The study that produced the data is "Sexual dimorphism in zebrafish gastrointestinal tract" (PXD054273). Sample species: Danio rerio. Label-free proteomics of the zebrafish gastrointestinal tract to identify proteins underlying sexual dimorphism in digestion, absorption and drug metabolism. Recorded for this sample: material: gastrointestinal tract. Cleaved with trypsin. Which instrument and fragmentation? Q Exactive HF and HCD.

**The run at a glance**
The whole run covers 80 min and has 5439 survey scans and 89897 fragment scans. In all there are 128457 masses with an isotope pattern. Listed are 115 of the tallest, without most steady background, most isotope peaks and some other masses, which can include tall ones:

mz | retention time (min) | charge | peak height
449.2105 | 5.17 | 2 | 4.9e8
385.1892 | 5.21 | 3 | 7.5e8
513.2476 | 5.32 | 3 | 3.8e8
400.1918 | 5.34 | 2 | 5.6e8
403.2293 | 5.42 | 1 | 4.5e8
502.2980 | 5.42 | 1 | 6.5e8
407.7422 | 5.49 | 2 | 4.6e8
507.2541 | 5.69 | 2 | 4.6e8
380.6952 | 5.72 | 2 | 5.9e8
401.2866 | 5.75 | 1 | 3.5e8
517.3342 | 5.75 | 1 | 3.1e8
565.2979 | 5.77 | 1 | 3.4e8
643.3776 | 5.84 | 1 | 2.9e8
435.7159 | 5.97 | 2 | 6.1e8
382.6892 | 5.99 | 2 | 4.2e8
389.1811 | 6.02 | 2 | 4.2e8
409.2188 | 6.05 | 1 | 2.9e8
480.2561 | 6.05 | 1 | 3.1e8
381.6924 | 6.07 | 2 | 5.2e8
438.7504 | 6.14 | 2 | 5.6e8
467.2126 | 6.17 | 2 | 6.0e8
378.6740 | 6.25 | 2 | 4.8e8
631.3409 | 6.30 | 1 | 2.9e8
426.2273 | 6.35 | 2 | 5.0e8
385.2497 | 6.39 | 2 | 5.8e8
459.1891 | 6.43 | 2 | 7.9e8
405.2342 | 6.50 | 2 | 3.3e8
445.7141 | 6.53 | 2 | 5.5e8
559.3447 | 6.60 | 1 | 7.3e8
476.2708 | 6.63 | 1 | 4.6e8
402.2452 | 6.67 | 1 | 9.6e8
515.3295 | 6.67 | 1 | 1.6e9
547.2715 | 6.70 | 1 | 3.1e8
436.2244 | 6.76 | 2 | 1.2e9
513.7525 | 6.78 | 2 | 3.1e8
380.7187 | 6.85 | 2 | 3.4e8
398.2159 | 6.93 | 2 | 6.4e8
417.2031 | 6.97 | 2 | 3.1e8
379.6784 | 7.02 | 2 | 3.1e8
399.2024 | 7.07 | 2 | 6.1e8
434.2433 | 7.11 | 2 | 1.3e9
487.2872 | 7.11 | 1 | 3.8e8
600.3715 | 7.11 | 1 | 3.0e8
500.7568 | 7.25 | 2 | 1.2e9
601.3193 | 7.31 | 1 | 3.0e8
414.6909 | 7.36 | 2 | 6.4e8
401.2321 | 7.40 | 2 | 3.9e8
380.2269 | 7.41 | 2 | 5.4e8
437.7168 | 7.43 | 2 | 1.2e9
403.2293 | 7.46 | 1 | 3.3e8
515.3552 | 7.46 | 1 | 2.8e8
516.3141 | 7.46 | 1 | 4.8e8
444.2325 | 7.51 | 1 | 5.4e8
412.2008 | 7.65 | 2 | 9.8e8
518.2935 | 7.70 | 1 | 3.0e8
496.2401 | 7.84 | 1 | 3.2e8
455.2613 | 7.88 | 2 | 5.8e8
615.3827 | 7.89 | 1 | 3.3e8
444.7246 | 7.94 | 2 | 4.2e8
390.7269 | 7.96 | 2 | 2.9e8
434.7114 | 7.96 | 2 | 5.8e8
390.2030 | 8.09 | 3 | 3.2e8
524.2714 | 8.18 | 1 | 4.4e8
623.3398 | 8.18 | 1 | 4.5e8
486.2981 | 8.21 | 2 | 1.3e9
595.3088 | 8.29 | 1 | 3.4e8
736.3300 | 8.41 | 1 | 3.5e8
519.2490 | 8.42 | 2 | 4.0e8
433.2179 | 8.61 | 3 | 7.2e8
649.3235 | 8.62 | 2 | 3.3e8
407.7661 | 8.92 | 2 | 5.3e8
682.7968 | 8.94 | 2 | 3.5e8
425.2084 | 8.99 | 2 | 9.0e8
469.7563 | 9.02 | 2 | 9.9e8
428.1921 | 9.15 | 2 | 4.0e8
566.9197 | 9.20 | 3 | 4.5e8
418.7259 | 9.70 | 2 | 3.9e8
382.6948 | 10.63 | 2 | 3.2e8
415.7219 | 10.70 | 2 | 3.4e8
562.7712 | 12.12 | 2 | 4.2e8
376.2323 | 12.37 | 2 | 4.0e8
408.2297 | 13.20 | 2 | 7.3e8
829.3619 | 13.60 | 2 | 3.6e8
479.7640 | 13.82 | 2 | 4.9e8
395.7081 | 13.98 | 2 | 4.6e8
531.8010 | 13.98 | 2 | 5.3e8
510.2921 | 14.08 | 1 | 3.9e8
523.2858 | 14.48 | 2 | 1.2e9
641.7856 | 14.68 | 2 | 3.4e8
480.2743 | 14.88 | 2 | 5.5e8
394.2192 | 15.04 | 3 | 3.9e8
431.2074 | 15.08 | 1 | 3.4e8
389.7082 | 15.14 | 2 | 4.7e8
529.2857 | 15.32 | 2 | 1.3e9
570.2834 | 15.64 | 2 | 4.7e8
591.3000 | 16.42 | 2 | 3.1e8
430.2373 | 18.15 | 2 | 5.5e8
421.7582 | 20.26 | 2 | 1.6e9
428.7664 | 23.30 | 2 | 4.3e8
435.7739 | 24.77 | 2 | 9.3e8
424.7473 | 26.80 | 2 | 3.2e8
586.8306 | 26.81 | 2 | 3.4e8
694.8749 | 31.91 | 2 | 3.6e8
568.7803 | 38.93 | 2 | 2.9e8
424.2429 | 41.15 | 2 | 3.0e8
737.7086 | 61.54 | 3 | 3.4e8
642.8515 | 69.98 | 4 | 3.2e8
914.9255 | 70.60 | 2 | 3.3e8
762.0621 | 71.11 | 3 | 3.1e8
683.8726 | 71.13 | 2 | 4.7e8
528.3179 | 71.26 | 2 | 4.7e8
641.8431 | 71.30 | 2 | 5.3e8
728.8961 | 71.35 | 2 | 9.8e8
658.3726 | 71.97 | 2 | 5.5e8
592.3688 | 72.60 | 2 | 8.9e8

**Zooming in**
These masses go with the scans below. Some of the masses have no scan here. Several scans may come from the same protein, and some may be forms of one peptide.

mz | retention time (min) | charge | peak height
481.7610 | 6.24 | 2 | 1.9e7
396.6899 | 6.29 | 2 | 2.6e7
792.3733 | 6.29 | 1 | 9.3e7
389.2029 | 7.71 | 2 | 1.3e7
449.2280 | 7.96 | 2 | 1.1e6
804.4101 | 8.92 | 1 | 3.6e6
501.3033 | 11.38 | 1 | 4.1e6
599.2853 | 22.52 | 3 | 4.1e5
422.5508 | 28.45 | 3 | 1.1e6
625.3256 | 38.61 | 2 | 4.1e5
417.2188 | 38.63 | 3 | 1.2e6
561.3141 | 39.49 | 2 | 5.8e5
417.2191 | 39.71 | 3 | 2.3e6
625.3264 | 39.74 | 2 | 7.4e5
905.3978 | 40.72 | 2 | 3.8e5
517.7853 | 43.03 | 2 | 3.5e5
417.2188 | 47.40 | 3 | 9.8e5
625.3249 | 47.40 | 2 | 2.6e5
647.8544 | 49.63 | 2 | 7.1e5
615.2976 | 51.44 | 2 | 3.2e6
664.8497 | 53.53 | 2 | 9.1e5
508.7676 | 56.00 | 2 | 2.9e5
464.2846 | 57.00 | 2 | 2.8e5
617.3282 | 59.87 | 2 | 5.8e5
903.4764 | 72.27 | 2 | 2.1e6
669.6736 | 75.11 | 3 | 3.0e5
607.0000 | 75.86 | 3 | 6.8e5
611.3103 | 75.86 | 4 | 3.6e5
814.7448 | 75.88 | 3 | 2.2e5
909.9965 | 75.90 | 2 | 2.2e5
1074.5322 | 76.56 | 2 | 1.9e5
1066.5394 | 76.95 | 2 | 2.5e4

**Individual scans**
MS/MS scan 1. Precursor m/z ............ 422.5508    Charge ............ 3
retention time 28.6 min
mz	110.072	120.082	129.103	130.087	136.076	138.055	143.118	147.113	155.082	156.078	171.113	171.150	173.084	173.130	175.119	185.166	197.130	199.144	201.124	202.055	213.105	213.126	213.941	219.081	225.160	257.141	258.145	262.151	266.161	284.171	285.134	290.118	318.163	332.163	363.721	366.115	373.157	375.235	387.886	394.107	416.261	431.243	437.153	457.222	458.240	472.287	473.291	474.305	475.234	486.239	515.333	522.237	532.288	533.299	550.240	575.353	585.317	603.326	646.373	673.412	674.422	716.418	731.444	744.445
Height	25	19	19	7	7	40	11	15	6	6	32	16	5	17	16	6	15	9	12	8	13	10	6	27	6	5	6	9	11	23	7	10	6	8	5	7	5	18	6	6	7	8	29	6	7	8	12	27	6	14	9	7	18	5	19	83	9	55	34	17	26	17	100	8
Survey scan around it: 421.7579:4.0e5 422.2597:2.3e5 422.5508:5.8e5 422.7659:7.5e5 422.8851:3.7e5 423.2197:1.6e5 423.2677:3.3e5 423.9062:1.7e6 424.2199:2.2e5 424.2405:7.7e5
Assigned peaks: 110.072 is imm H | 120.082 is imm F | 129.103 is y1-H2O | 130.087 is y1-NH3 | 147.113 is y1 | 155.082 is b2-CH4SO | 219.081 is b2 | 266.161 is y2-H2O | 284.171 is y2 | 290.118 is b3 | 332.163 is int(AM(ox)L) | 366.115 is int(M(ox)AM(ox)) | 373.157 is b4-CH4SO | 431.243 is y3 | 437.153 is b4 | 457.222 is int(ATFH) | 486.239 is b5-CH4SO | 532.288 is y4 | 550.240 is b5 | 585.317 is y5-H2O | 603.326 is y5 | 716.418 is y6
Likeliest peptide: AM(ox)AM(ox)LIATFHK
Confidence: 0.99
Likely co-fragmented peptide: IGVTVLSR [z=2] - 171.113 is b2 | 175.119 is y1 | 262.151 is y2 | 375.235 is y3 | 474.305 is y4 | 575.353 is y5 | 674.422 is y6 | 731.444 is y7

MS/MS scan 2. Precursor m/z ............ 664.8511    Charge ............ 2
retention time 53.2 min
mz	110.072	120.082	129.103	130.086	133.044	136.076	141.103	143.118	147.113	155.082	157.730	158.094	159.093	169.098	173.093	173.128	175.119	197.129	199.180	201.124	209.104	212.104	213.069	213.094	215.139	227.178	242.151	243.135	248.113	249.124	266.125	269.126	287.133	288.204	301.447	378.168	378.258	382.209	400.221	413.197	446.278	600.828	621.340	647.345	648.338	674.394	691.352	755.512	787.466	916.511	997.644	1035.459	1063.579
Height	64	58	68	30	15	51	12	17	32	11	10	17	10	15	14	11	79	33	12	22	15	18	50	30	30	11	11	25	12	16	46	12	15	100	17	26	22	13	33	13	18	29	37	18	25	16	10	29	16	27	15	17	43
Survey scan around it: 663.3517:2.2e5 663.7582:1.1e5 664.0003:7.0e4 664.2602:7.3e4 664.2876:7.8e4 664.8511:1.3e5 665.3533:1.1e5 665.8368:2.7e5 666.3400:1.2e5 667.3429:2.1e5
Assigned peaks: 110.072 is imm H | 120.082 is imm F | 158.094 is y1-NH3 | 175.119 is y1 | 248.113 is b3-H2O | 266.125 is b3 | 413.197 is b4 | 446.278 is y4 | 600.828 is y10 2+ | 674.394 is y6 | 787.466 is y7 | 916.511 is y8 | 1063.579 is y9
Likeliest peptide: AGHFELIDISAR
Confidence: 0.99

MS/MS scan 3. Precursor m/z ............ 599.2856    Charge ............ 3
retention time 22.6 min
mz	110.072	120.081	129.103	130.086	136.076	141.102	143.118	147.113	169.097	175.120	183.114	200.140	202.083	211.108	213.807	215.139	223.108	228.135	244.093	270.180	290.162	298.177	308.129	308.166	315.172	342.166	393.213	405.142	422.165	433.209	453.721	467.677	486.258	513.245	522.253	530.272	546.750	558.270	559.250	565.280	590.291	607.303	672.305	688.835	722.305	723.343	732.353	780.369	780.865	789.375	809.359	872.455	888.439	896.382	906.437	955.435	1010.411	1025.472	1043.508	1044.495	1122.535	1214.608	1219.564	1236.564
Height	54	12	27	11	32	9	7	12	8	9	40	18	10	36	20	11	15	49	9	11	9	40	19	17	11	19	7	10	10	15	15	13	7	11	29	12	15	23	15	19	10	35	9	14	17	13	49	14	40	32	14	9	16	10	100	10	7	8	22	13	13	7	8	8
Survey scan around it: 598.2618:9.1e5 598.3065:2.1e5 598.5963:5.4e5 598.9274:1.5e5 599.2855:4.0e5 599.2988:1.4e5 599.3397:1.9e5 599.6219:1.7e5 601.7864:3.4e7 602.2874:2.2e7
Assigned peaks: 110.072 is imm H | 129.103 is y1-H2O | 130.086 is y1-NH3 | 136.076 is imm Y | 147.113 is y1 | 513.245 is y8-H2O 2+ | 522.253 is y8 2+ | 607.303 is y10 2+ | 688.835 is y11 2+
Likeliest peptide: QQYYIGELHMDDRK
Confidence: 0.30
Other possibilities: DSEGALYPDGTSGRDKK - 0.15
Another sequence also explains some of the peaks.

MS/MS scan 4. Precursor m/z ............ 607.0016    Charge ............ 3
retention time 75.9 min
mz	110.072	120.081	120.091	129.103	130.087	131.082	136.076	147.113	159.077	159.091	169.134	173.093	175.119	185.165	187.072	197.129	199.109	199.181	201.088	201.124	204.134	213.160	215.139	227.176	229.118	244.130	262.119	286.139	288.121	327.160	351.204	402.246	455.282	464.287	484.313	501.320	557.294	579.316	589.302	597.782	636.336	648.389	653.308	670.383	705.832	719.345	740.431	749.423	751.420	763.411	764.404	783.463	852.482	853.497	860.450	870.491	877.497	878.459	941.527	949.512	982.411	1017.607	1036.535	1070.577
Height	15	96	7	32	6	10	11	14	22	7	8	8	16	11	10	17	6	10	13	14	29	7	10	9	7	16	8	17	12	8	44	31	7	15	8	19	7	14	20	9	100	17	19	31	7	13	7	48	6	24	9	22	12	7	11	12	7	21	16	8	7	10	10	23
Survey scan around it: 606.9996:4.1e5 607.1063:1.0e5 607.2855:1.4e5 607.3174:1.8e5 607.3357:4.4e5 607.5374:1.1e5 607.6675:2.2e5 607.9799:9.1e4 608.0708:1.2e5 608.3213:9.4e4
Assigned peaks: 120.081 is imm F | 129.103 is y1-H2O | 130.087 is y1-NH3 | 147.113 is y1 | 159.077 is a2 | 173.093 is int(AE-CO) | 187.072 is b2 | 199.181 is int(LL-CO) | 201.088 is int(AE) | 201.124 is int(LS) | 204.134 is y2 | 227.176 is int(LL) | 229.118 is int(DI) | 286.139 is int(LGD) | 288.121 is int(SAE) | 351.204 is y3 | 464.287 is y4 | 484.313 is int(LKEL) | 557.294 is b5 | 579.316 is y5 | 636.336 is y6 | 670.383 is b6 | 749.423 is y7 | 751.420 is y14-H2O 2+ | 783.463 is b7 | 852.482 is b8-H2O | 860.450 is y8-H2O | 870.491 is b8 | 878.459 is y8 | 941.527 is b9 | 1036.535 is y10 | 1070.577 is b10
Likeliest peptide: GELKELLSAELGDIFGK
Confidence: 0.99

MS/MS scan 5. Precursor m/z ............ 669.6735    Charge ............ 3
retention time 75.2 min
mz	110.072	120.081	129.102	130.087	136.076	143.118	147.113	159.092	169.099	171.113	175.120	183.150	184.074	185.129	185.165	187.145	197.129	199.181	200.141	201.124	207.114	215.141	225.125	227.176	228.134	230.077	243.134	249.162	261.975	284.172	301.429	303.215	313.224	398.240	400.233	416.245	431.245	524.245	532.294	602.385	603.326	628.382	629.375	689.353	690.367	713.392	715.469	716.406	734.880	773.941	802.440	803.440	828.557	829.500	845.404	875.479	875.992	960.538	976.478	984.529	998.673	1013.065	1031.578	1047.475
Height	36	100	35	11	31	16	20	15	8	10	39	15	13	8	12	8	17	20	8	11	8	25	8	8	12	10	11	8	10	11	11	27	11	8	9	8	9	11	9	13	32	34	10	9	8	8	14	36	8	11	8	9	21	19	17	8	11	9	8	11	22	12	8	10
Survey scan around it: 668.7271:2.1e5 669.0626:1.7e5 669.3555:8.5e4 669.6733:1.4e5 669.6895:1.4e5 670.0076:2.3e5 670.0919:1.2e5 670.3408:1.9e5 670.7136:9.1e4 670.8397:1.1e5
Relative to scan 1, this peptide measures about 741.37 Da heavier. Shared peaks include that scan's y1, y2, y3, y4, y5 and y6.
Assigned peaks: 110.072 is imm H | 120.081 is imm F | 129.102 is y1-H2O | 130.087 is y1-NH3 | 147.113 is y1 | 284.172 is y2 | 431.245 is y3 | 524.245 is b10 2+ | 532.294 is y4 | 603.326 is y5 | 716.406 is y6 | 829.500 is y7 | 845.404 is b8 | 960.538 is y8 | 1031.578 is y9 | 1047.475 is b10
Likeliest peptide: (ac)-ATSDTQKAMAMLIATFHK
Confidence: 0.99
Likely co-fragmented peptide: GLGIGIILGSVLVK [z=2] - 171.113 is b2 | 228.134 is b3 | 398.240 is b5 | 715.469 is y7 | 828.557 is y8

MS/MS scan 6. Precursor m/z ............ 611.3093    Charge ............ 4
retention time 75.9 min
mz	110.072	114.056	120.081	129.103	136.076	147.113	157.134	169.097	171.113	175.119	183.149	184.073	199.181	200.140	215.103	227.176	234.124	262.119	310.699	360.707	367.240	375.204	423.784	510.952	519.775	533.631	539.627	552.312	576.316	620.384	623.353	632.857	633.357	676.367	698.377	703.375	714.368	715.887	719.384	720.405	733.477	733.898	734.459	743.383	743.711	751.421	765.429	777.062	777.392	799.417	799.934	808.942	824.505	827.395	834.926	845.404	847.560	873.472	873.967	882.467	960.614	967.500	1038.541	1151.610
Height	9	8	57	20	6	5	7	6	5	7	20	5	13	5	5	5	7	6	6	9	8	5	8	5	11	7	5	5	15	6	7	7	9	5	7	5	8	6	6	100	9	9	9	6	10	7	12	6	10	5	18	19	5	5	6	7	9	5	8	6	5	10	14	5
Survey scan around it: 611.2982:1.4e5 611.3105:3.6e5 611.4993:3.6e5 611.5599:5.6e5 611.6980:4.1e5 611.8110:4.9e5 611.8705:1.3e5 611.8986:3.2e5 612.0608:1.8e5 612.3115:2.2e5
Compared with scan 5, this peptide measures about 435.21 Da heavier. Recurring here: scan 5's b8 and y1. Moved by the same mass: scan 5's y2 to 719.384 (y6 here), y4 to 967.500 (y8 here), y5 to 1038.541 (y9 here).
Assigned peaks: 110.072 is imm H | 114.056 is b1 | 120.081 is imm F | 129.103 is y1-H2O | 136.076 is imm Y | 147.113 is y1 | 215.103 is b2 | 519.775 is y9 2+ | 576.316 is y10 2+ | 632.857 is y11 2+ | 633.357 is y11 2+ M+1 | 698.377 is y12 2+ | 714.368 is y19 3+ | 719.384 is y6 | 733.898 is y13 2+ | 743.383 is y20 3+ | 743.711 is y20 3+ M+1 | 777.062 is y21 3+ | 777.392 is y21 3+ M+1 | 799.417 is y14 2+ | 827.395 is b8-H2O | 845.404 is b8 | 967.500 is y8 | 1038.541 is y9
Likeliest peptide: (ac)-ATSDTQKAMAMLIATFHKYSGK
Confidence: 0.99

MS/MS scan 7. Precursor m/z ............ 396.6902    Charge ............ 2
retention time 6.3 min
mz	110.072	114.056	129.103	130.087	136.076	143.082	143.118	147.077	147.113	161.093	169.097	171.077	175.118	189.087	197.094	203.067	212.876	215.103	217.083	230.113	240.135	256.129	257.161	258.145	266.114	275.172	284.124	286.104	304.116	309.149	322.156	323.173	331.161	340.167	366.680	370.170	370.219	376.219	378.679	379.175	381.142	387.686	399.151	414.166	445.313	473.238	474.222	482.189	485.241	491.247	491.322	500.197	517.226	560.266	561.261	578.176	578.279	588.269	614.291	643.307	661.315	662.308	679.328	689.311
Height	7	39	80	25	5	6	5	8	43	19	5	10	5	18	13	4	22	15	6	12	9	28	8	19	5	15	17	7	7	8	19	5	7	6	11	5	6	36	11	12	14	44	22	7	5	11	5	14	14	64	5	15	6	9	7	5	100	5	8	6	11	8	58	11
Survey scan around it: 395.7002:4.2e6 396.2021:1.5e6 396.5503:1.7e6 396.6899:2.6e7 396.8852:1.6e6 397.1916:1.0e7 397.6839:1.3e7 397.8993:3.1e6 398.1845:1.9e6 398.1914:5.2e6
Against scan 6, this peptide measures about 1649.84 Da lighter. Recurring here: that scan's b1, b2 and y1.
Assigned peaks: 114.056 is b1 | 129.103 is y1-H2O | 130.087 is y1-NH3 | 147.113 is y1 | 161.093 is int(TS-CO) | 171.077 is int(TS-H2O) | 189.087 is int(TS) | 197.094 is b2-H2O | 203.067 is int(SD) | 215.103 is b2 | 217.083 is int(DT) | 230.113 is int(TQ) | 257.161 is y2-H2O | 258.145 is y2-NH3 | 275.172 is y2 | 284.124 is b3-H2O | 286.104 is int(TSD-H2O) | 304.116 is int(TSD) | 331.161 is y6-H2O 2+ | 340.167 is y6 2+ | 376.219 is y3 | 387.686 is parent-H2O 2+ | 399.151 is b4-H2O | 473.238 is y4-H2O | 474.222 is y4-NH3 | 491.247 is y4 | 500.197 is b5-H2O | 560.266 is y5-H2O | 578.279 is y5 | 661.315 is y6-H2O | 679.328 is y6
Likeliest peptide: (ac)-ATSDTQK
Confidence: 0.99

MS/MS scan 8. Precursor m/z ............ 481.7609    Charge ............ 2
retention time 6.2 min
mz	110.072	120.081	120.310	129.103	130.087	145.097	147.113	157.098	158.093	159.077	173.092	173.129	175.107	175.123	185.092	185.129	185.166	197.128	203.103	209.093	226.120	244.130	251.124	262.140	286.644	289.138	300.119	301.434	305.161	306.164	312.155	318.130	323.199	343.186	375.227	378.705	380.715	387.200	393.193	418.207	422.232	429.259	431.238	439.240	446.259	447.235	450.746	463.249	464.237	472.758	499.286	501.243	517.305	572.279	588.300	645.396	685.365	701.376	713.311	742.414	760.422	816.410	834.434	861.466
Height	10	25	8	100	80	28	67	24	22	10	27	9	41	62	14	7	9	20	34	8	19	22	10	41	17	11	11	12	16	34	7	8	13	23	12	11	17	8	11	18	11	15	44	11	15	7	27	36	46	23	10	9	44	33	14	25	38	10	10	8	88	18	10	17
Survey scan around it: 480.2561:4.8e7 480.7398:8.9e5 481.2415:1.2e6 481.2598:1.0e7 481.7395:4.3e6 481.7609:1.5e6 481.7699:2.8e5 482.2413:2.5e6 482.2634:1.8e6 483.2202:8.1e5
Assigned peaks: 129.103 is y1-H2O | 130.087 is y1-NH3 | 147.113 is y1 | 175.107 is a2 | 185.092 is b2-H2O | 185.129 is int(AL) | 203.103 is b2 | 244.130 is y2-H2O | 262.140 is y2 | 300.119 is b3-H2O | 318.130 is b3 | 323.199 is y6 2+ | 375.227 is y3 | 380.715 is y7 2+ | 422.232 is y8-H2O 2+ | 431.238 is y8 2+ | 446.259 is y4 | 472.758 is parent-H2O 2+ | 499.286 is y5-H2O | 517.305 is y5 | 588.300 is b6 | 645.396 is y6 | 701.376 is b7 | 742.414 is y7-H2O | 760.422 is y7 | 816.410 is b8 | 861.466 is y8
Likeliest peptide: TTDKAALDK
Confidence: 0.99

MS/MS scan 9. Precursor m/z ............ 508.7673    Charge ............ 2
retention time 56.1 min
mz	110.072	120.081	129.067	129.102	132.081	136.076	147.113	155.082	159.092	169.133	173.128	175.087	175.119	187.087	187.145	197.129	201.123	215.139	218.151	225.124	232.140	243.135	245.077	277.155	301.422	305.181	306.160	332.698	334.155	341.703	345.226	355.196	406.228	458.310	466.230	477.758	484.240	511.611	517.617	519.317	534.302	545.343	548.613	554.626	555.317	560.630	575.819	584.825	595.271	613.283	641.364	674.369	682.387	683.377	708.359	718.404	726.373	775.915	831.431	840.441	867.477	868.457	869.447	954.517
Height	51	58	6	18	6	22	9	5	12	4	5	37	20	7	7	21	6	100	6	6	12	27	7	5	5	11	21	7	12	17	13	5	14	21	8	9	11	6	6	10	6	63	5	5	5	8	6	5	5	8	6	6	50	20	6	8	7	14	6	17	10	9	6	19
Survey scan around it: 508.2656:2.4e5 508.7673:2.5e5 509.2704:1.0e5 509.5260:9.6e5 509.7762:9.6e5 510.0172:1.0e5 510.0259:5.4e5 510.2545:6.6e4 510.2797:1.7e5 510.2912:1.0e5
Assigned peaks: 120.081 is imm F | 129.102 is y1-H2O | 136.076 is imm Y | 147.113 is y1 | 159.092 is imm W | 201.123 is y2-NH3 | 218.151 is y2 | 305.181 is y3 | 306.160 is a2 | 334.155 is b2 | 406.228 is y4 | 519.317 is y5 | 682.387 is y6 | 868.457 is y7
Likeliest peptide: FWYLTSAK via the M+1 peak
Confidence: 0.99

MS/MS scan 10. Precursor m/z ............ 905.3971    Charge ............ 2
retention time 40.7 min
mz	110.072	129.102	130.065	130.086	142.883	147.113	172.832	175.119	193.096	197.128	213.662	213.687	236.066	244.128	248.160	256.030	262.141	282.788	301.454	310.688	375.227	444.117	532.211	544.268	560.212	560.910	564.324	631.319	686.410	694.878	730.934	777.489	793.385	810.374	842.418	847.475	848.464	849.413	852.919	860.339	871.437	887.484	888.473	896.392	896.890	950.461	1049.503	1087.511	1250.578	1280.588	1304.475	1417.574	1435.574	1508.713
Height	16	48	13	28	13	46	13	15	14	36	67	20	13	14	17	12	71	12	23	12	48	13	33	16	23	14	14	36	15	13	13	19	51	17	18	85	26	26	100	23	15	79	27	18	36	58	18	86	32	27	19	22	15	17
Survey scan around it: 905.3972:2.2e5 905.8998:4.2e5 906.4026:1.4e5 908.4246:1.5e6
Assigned peaks: none
Likeliest peptide: unknown

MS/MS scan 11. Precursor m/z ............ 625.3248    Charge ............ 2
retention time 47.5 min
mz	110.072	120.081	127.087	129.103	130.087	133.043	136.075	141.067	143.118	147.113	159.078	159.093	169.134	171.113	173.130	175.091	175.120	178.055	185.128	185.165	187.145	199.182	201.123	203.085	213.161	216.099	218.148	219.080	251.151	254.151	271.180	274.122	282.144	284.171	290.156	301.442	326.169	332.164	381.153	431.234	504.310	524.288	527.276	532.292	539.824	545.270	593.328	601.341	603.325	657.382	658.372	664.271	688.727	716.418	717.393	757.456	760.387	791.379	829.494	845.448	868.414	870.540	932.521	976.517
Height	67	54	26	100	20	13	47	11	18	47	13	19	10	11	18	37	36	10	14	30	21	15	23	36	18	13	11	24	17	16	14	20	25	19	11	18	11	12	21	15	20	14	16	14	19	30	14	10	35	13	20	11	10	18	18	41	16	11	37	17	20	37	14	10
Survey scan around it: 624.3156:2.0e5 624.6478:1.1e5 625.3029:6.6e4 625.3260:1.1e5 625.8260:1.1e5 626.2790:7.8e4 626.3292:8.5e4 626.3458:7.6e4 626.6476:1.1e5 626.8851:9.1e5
Against scan 1, the neutral mass is about 16.00 Da lighter. Shared peaks include scan 1's y1, y2, y4 and y5. Shifted by that mass: scan 1's b2 to 203.085, b3 to 274.122.
Assigned peaks: 110.072 is imm H | 120.081 is imm F | 129.103 is y1-H2O | 130.087 is y1-NH3 | 147.113 is y1 | 175.091 is a2 | 203.085 is b2 | 274.122 is b3 | 284.171 is y2 | 332.164 is int(AM(ox)L) | 524.288 is y9 2+ | 532.292 is y4 | 593.328 is parent-CH4SO 2+ | 603.325 is y5 | 829.494 is y7
Likeliest peptide: AMAM(ox)LIATFHK
Confidence: 0.99

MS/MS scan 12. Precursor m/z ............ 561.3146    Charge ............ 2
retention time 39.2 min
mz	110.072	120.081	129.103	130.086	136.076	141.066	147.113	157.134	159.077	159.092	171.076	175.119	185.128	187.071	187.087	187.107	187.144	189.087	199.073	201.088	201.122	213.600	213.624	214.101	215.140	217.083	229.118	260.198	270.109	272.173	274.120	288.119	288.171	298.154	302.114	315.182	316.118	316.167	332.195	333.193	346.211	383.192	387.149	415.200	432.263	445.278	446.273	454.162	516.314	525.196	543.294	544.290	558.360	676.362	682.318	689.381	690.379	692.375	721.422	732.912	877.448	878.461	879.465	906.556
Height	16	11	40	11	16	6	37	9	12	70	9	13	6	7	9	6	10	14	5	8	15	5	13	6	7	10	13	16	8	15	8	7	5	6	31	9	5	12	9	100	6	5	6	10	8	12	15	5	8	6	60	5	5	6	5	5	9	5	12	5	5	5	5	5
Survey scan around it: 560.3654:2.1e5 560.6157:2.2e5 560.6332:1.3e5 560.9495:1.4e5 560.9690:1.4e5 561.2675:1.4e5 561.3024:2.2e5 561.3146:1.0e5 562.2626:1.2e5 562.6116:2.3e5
Assigned peaks: 129.103 is y1-H2O | 130.086 is y1-NH3 | 136.076 is imm Y | 147.113 is y1 | 189.087 is a2 | 199.073 is b2-H2O | 217.083 is b2 | 270.109 is b3-H2O | 288.119 is b3 | 346.211 is y3 | 383.192 is b4-H2O | 445.278 is y4 | 558.360 is y5 | 721.422 is y6
Likeliest peptide: ESALYLVAQK
Confidence: 0.99

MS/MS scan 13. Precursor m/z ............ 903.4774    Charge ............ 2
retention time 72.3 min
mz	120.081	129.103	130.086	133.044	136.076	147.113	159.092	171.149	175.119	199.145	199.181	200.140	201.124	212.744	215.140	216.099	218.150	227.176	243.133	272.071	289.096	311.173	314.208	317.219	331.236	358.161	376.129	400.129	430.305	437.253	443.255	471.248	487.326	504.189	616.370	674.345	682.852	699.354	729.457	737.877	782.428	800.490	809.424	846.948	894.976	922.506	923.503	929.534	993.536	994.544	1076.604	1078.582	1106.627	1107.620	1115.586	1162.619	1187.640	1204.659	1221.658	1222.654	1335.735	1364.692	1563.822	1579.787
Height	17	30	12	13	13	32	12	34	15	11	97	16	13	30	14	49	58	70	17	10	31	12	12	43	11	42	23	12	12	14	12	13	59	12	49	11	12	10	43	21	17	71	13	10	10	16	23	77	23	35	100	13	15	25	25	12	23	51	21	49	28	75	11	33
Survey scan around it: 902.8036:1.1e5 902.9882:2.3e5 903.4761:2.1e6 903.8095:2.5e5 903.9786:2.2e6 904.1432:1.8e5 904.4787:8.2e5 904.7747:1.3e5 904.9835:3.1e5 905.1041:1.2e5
Assigned peaks: 120.081 is imm F | 129.103 is y1-H2O | 130.086 is y1-NH3 | 133.044 is imm C(cam) | 147.113 is y1 | 199.181 is a2 | 200.140 is y2-H2O | 201.124 is y2-NH3 | 215.140 is int(LE-CO) | 216.099 is int(SQ) | 218.150 is y2 | 227.176 is b2 | 243.133 is int(LE) | 289.096 is int(QC(cam)) | 314.208 is b3 | 317.219 is y3 | 376.129 is int(SQC(cam)) | 430.305 is y4 | 487.326 is y5 | 504.189 is int(SQC(cam)Q) | 616.370 is y6 | 682.852 is y12 2+ | 729.457 is y7 | 737.877 is y13-H2O 2+ | 800.490 is y8 | 894.976 is parent-NH3 2+ | 929.534 is y9 | 1076.604 is y10 | 1187.640 is y11-NH3 | 1204.659 is y11 | 1364.692 is y12 | 1579.787 is y14
Likeliest peptide: LLSQC(cam)QFEALEGLVAK
Confidence: 0.99

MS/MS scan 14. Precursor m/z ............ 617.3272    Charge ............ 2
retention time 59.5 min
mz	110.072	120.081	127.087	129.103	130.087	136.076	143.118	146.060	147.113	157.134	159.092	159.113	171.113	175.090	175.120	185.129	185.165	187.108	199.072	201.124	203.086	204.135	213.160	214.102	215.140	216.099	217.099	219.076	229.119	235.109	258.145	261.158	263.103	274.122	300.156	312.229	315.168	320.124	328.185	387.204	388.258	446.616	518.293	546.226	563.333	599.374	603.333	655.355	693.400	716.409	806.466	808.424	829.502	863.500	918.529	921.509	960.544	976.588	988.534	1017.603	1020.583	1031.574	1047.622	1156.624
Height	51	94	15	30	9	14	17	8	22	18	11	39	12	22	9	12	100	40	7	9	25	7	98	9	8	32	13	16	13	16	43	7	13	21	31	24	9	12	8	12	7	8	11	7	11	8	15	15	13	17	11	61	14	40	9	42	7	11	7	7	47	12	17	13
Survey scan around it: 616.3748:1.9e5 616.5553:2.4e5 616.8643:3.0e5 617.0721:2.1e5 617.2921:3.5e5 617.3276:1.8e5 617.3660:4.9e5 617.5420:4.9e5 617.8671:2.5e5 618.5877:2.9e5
Against scan 11, this peptide measures about 16.00 Da lighter. The peaks in common include that scan's b2, b3, y1, y5 and y7.
Assigned peaks: 110.072 is imm H | 120.081 is imm F | 129.103 is y1-H2O | 130.087 is y1-NH3 | 147.113 is y1 | 175.090 is a2 | 203.086 is b2 | 274.122 is b3 | 603.333 is y5 | 716.409 is y6 | 829.502 is y7 | 960.544 is y8 | 1031.574 is y9
Likeliest peptide: AMAMLIATFHK
Confidence: 0.99

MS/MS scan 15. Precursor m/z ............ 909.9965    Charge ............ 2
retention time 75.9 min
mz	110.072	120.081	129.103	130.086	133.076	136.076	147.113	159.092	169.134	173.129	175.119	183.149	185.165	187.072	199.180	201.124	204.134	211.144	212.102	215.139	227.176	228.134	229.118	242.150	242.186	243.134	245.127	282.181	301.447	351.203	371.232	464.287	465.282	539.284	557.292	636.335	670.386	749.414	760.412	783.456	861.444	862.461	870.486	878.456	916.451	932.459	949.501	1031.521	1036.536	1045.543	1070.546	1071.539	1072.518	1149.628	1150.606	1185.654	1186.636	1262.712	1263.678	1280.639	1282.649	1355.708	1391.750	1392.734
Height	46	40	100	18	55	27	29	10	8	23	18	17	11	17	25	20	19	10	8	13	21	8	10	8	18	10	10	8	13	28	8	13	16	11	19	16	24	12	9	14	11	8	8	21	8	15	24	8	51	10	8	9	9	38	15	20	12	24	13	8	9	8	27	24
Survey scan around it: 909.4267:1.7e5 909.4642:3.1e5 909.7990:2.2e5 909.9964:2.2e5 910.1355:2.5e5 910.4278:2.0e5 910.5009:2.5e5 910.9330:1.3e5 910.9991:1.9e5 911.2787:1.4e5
The same neutral mass as scan 4, in a different charge state and at about the same time. Shared peaks include that scan's y1, y2, y3, y4, y6, y7, y8 and y10.
Assigned peaks: 120.081 is imm F | 129.103 is y1-H2O | 130.086 is y1-NH3 | 147.113 is y1 | 173.129 is int(LS-CO) | 187.072 is b2 | 199.180 is int(LL-CO) | 201.124 is int(LS) | 204.134 is y2 | 215.139 is int(EL-CO) | 227.176 is int(LL) | 229.118 is int(DI) | 242.186 is int(LK) | 243.134 is int(EL) | 351.203 is y3 | 371.232 is int(ELK) | 464.287 is y4 | 539.284 is b5-H2O | 557.292 is b5 | 636.335 is y6 | 670.386 is b6 | 749.414 is y7 | 760.412 is y14 2+ | 783.456 is b7 | 861.444 is y8-NH3 | 870.486 is b8 | 878.456 is y8 | 932.459 is y9-NH3 | 949.501 is y9 | 1036.536 is y10 | 1149.628 is y11 | 1262.712 is y12 | 1355.708 is b13 | 1391.750 is y13
Likeliest peptide: GELKELLSAELGDIFGK
Confidence: 0.99

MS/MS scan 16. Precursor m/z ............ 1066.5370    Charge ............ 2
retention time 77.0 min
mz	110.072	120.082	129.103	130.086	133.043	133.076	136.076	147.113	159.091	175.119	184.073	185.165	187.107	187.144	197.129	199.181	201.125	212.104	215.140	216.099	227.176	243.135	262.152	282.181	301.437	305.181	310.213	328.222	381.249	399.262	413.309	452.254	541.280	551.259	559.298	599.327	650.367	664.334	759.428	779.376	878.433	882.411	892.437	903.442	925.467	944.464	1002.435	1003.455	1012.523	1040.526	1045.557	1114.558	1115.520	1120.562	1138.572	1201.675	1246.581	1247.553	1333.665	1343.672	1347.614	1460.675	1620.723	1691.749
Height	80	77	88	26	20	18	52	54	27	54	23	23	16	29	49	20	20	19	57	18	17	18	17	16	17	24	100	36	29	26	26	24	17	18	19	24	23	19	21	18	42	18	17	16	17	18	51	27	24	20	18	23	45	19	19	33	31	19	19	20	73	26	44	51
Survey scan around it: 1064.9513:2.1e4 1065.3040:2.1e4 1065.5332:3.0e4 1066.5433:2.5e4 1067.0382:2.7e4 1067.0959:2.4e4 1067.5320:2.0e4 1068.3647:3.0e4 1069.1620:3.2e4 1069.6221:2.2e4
Assigned peaks: 120.082 is imm F | 129.103 is y1-H2O | 130.086 is y1-NH3 | 133.043 is imm C(cam) | 147.113 is y1 | 187.107 is y2-NH3 | 187.144 is a2 | 197.129 is b2-H2O | 199.181 is int(LI-CO) | 215.140 is b2 | 227.176 is int(LI) | 305.181 is y3 | 310.213 is b3-H2O | 328.222 is b3 | 399.262 is int(TLIA) | 452.254 is y4 | 599.327 is y5 | 1002.435 is y8 | 1115.520 is y9 | 1246.581 is y10 | 1347.614 is y11 | 1460.675 is y12 | 1620.723 is y13 | 1691.749 is y14
Likeliest peptide: ITLIAC(cam)ITMLC(cam)NEFFTGK
Confidence: 0.99

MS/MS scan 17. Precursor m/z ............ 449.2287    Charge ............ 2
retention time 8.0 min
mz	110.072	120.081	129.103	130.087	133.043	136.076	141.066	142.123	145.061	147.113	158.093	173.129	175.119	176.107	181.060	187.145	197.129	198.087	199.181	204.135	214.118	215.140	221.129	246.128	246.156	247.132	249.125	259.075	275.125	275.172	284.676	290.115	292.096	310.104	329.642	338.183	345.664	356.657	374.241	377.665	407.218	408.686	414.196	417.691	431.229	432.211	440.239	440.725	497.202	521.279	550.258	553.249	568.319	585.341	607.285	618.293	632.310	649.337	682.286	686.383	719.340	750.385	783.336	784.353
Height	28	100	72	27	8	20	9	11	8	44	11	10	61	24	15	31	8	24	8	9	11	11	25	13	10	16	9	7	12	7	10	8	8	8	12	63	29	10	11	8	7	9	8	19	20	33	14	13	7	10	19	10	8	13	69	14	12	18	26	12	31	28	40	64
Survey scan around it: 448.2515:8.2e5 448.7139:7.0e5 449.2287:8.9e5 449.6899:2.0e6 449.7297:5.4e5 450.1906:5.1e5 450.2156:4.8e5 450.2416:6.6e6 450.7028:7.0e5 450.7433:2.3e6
Assigned peaks: 120.081 is imm F | 129.103 is y1-H2O | 130.087 is y1-NH3 | 147.113 is y1 | 221.129 is a2 | 249.125 is b2 | 275.172 is y2 | 374.241 is y3 | 521.279 is y4 | 585.341 is y5-CH4SO | 632.310 is y5-NH3 | 649.337 is y5 | 686.383 is y6-CH4SO | 750.385 is y6
Likeliest peptide: FTQM(ox)VQK
Confidence: 0.99

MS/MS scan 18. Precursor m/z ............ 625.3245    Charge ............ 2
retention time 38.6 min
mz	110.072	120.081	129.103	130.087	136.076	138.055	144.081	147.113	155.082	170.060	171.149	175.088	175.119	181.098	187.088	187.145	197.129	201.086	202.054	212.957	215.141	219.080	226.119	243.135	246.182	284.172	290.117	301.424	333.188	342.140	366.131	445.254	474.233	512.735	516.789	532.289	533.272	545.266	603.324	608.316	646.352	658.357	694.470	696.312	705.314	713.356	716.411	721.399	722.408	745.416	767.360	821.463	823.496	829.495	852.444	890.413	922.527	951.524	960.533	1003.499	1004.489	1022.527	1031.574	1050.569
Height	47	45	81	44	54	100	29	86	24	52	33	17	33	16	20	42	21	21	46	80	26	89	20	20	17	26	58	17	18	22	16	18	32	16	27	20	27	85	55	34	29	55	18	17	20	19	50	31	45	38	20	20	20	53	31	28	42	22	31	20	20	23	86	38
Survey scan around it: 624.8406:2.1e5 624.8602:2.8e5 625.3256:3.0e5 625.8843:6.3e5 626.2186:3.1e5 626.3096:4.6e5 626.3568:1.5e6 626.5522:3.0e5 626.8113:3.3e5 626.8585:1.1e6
Same precursor as scan 11, but 9 min earlier. A modification may sit on another residue here, which would move the fragments between the two sites. The peaks in common include that scan's y1, y2, y4, y5 and y7.
Assigned peaks: 110.072 is imm H | 120.081 is imm F | 129.103 is y1-H2O | 130.087 is y1-NH3 | 147.113 is y1 | 155.082 is b2-CH4SO | 219.080 is b2 | 226.119 is b3-CH4SO | 284.172 is y2 | 290.117 is b3 | 532.289 is y4 | 603.324 is y5 | 716.411 is y6 | 829.495 is y7 | 960.533 is y8 | 1031.574 is y9
Likeliest peptide: AM(ox)AMLIATFHK
Confidence: 0.99

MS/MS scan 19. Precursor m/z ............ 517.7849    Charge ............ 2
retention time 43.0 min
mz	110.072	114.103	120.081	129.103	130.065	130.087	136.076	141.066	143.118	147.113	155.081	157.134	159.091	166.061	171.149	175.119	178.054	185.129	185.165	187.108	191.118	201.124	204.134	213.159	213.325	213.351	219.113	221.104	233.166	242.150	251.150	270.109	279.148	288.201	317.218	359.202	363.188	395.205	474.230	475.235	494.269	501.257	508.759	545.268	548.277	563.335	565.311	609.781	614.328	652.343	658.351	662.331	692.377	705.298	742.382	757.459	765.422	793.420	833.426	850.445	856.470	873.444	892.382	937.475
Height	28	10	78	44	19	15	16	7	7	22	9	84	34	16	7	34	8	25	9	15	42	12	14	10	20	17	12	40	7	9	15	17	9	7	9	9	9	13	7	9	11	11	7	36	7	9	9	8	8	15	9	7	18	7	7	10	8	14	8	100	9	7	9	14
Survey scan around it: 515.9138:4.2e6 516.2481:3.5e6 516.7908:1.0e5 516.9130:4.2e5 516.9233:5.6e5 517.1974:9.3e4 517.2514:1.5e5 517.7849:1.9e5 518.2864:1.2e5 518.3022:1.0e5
Assigned peaks: 120.081 is imm F | 157.134 is a2 | 175.119 is y1 | 185.129 is b2 | 242.150 is b3 | 563.335 is y4 | 692.377 is y5 | 793.420 is y6 | 850.445 is y7
Likeliest peptide: ALGTEQLFR
Confidence: 0.90

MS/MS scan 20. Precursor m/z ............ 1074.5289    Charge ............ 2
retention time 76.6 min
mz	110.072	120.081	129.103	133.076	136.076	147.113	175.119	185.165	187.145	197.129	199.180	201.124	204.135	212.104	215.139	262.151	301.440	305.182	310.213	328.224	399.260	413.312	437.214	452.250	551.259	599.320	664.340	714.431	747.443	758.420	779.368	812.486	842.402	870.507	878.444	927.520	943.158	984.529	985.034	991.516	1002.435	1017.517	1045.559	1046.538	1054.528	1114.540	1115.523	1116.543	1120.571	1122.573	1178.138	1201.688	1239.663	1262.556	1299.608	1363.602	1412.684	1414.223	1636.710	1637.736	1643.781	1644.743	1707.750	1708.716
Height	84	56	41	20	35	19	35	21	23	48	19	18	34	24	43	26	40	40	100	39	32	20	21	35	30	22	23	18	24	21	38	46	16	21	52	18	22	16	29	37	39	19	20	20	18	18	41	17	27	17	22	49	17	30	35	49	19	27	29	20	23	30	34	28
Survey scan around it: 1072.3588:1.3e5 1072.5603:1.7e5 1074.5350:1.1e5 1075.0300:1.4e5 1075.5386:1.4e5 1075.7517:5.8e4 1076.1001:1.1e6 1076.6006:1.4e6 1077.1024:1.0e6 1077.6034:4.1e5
Compared with scan 16, this peptide measures about 15.98 Da heavier. Recurring here: scan 16's b2, b3, y1, y3, y4, y5, y8 and y9. Moved by the same mass: that scan's y10 to 1262.556, y11 to 1363.602, y13 to 1636.710, y14 to 1707.750.
Assigned peaks: 120.081 is imm F | 129.103 is y1-H2O | 147.113 is y1 | 187.145 is a2 | 197.129 is b2-H2O | 204.135 is y2 | 215.139 is b2 | 305.182 is y3 | 310.213 is b3-H2O | 328.224 is b3 | 399.260 is int(TLIA) | 452.250 is y4 | 599.320 is y5 | 842.402 is y7 | 1002.435 is y8 | 1115.523 is y9 | 1262.556 is y10 | 1299.608 is y11-CH4SO | 1363.602 is y11 | 1412.684 is y12-CH4SO | 1636.710 is y13 | 1707.750 is y14
Likeliest peptide: ITLIAC(cam)ITM(ox)LC(cam)NEFFTGK
Confidence: 0.99

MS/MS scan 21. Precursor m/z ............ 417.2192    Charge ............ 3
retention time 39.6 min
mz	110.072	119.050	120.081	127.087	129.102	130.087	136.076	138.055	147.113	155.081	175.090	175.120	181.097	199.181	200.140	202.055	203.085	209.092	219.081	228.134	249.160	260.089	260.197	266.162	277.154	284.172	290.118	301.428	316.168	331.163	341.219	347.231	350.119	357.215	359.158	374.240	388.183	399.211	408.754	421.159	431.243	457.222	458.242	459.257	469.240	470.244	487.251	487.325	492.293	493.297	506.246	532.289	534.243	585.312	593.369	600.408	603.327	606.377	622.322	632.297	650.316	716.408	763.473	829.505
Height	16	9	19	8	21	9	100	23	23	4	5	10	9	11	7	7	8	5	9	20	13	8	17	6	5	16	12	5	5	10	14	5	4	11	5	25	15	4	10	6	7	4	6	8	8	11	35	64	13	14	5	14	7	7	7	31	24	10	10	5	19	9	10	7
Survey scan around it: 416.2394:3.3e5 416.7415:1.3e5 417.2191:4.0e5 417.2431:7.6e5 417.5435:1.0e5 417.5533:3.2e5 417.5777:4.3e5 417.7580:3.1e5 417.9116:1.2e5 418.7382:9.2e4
The same neutral mass as scan 11, in a different charge state, but 8 min earlier. A modification may sit on another residue here, which would move the fragments between the two sites. Shared peaks include that scan's y1, y2, y4, y5 and y7.
Assigned peaks: 110.072 is imm H | 120.081 is imm F | 129.102 is y1-H2O | 130.087 is y1-NH3 | 147.113 is y1 | 155.081 is b2-CH4SO | 219.081 is b2 | 266.162 is y2-H2O | 284.172 is y2 | 290.118 is b3 | 316.168 is int(AML) | 350.119 is int(M(ox)AM) | 421.159 is b4 | 431.243 is y3 | 457.222 is int(ATFH) | 470.244 is b5-CH4SO | 506.246 is a5 | 532.289 is y4 | 534.243 is b5 | 585.312 is y5-H2O | 603.327 is y5 | 716.408 is y6 | 829.505 is y7
Likeliest peptide: AM(ox)AMLIATFHK
Confidence: 0.95
Likely co-fragmented peptide: KSDGVYIINLK [z=3] - 260.197 is y2 | 331.163 is b3 | 374.240 is y3 | 388.183 is b4 | 487.251 is b5 | 487.325 is y4 | 600.408 is y5 | 650.316 is b6 | 763.473 is y6

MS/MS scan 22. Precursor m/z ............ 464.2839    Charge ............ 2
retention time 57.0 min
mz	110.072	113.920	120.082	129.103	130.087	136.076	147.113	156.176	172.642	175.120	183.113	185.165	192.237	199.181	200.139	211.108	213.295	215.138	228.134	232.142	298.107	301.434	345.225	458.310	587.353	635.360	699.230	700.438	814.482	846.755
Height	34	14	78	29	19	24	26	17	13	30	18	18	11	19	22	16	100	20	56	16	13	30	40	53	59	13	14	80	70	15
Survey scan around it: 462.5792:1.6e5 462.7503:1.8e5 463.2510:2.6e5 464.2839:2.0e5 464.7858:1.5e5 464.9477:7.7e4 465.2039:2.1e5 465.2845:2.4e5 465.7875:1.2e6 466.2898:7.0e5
Assigned peaks: 175.120 is y1 | 200.139 is a2 | 211.108 is b2-NH3 | 228.134 is b2 | 232.142 is y2 | 345.225 is y3 | 458.310 is y4 | 587.353 is y5 | 700.438 is y6 | 814.482 is y7
Likeliest peptide: INLEILGR
Confidence: 0.99

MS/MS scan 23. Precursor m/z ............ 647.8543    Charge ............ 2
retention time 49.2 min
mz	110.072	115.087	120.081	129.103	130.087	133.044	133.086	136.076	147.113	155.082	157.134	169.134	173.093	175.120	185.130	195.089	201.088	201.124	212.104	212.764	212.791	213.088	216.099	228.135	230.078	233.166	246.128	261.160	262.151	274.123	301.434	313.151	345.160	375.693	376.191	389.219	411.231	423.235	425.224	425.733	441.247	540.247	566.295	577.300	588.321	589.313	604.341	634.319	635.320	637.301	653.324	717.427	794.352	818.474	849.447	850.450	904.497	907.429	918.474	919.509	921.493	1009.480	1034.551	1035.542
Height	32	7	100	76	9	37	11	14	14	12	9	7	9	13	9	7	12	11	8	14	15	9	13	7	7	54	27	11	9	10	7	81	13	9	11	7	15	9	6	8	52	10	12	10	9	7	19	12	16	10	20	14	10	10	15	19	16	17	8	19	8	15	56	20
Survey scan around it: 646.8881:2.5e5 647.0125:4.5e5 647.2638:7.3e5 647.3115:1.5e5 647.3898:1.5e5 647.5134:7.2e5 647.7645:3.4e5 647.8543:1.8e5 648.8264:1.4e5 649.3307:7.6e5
Assigned peaks: 120.081 is imm F | 175.120 is y1 | 233.166 is a2 | 261.160 is b2 | 376.191 is b3 | 604.341 is y5 | 717.427 is y6 | 818.474 is y7 | 1034.551 is y9
Likeliest peptide: FIDTTLTITNR
Confidence: 0.99

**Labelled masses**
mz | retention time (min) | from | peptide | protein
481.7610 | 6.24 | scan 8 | TTDKAALDK | icn
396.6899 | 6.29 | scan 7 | (ac)-ATSDTQK | icn
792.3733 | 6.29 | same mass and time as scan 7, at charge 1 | (ac)-ATSDTQK | icn
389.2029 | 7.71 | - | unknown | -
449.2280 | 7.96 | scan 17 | FTQM(ox)VQK | timm8b
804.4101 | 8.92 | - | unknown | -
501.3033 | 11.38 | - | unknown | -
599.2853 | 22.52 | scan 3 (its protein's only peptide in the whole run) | QQYYIGELHMDDRK (only a guess) | cyb5b, if the peptide is right (rests on one peptide)
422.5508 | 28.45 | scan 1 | AM(ox)AM(ox)LIATFHK | icn
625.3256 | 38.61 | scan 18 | AM(ox)AMLIATFHK | icn
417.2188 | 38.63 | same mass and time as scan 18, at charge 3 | AM(ox)AMLIATFHK | icn
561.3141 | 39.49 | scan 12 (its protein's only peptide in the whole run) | ESALYLVAQK | nipsnap3a (rests on one peptide)
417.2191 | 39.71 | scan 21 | AM(ox)AMLIATFHK | icn
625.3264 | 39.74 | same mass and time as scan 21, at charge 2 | AM(ox)AMLIATFHK | icn
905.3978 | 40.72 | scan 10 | unknown | -
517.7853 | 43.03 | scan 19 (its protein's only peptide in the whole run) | ALGTEQLFR | armc8 (rests on one peptide)
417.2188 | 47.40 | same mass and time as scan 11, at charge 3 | AMAM(ox)LIATFHK | icn
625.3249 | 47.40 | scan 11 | AMAM(ox)LIATFHK | icn
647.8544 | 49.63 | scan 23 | FIDTTLTITNR | timm8b
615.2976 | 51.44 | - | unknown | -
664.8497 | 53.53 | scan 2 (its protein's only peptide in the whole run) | AGHFELIDISAR | glrx (rests on one peptide)
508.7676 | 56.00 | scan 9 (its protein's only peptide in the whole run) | FWYLTSAK via the M+1 peak | maip1 (rests on one peptide)
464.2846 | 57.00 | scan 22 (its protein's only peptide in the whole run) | INLEILGR | si:dkey-24p1.6 (rests on one peptide)
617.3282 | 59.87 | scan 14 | AMAMLIATFHK | icn
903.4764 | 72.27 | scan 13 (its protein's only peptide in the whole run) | LLSQC(cam)QFEALEGLVAK | maip1 (rests on one peptide)
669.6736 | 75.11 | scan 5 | (ac)-ATSDTQKAMAMLIATFHK | icn
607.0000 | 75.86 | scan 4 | GELKELLSAELGDIFGK | icn
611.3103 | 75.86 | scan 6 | (ac)-ATSDTQKAMAMLIATFHKYSGK | icn
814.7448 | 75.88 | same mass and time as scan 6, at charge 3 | (ac)-ATSDTQKAMAMLIATFHKYSGK | icn
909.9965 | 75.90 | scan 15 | GELKELLSAELGDIFGK | icn
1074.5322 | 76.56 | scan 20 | ITLIAC(cam)ITM(ox)LC(cam)NEFFTGK | icn
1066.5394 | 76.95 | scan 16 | ITLIAC(cam)ITMLC(cam)NEFFTGK | icn

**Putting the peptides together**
- Scans 1, 4, 5, 6, 7, 8, 11, 14, 15, 16, 18, 20 and 21: 7 peptides of Protein S100 (icn, Q6XG62). These scans cover residues 2-23, 33-58 and 77-94 of its 95 residues.
- Scans 9 and 13: 2 peptides of M-AAA protease-interacting protein 1, mitochondrial (maip1, Q32LQ2). These scans cover residues 107-122 and 176-183 of its 243 residues.
- Scans 17 and 23: 2 peptides of Mitochondrial import inner membrane translocase subunit (timm8b, B3DGI9). These scans cover residues 75-92 of its 95 residues.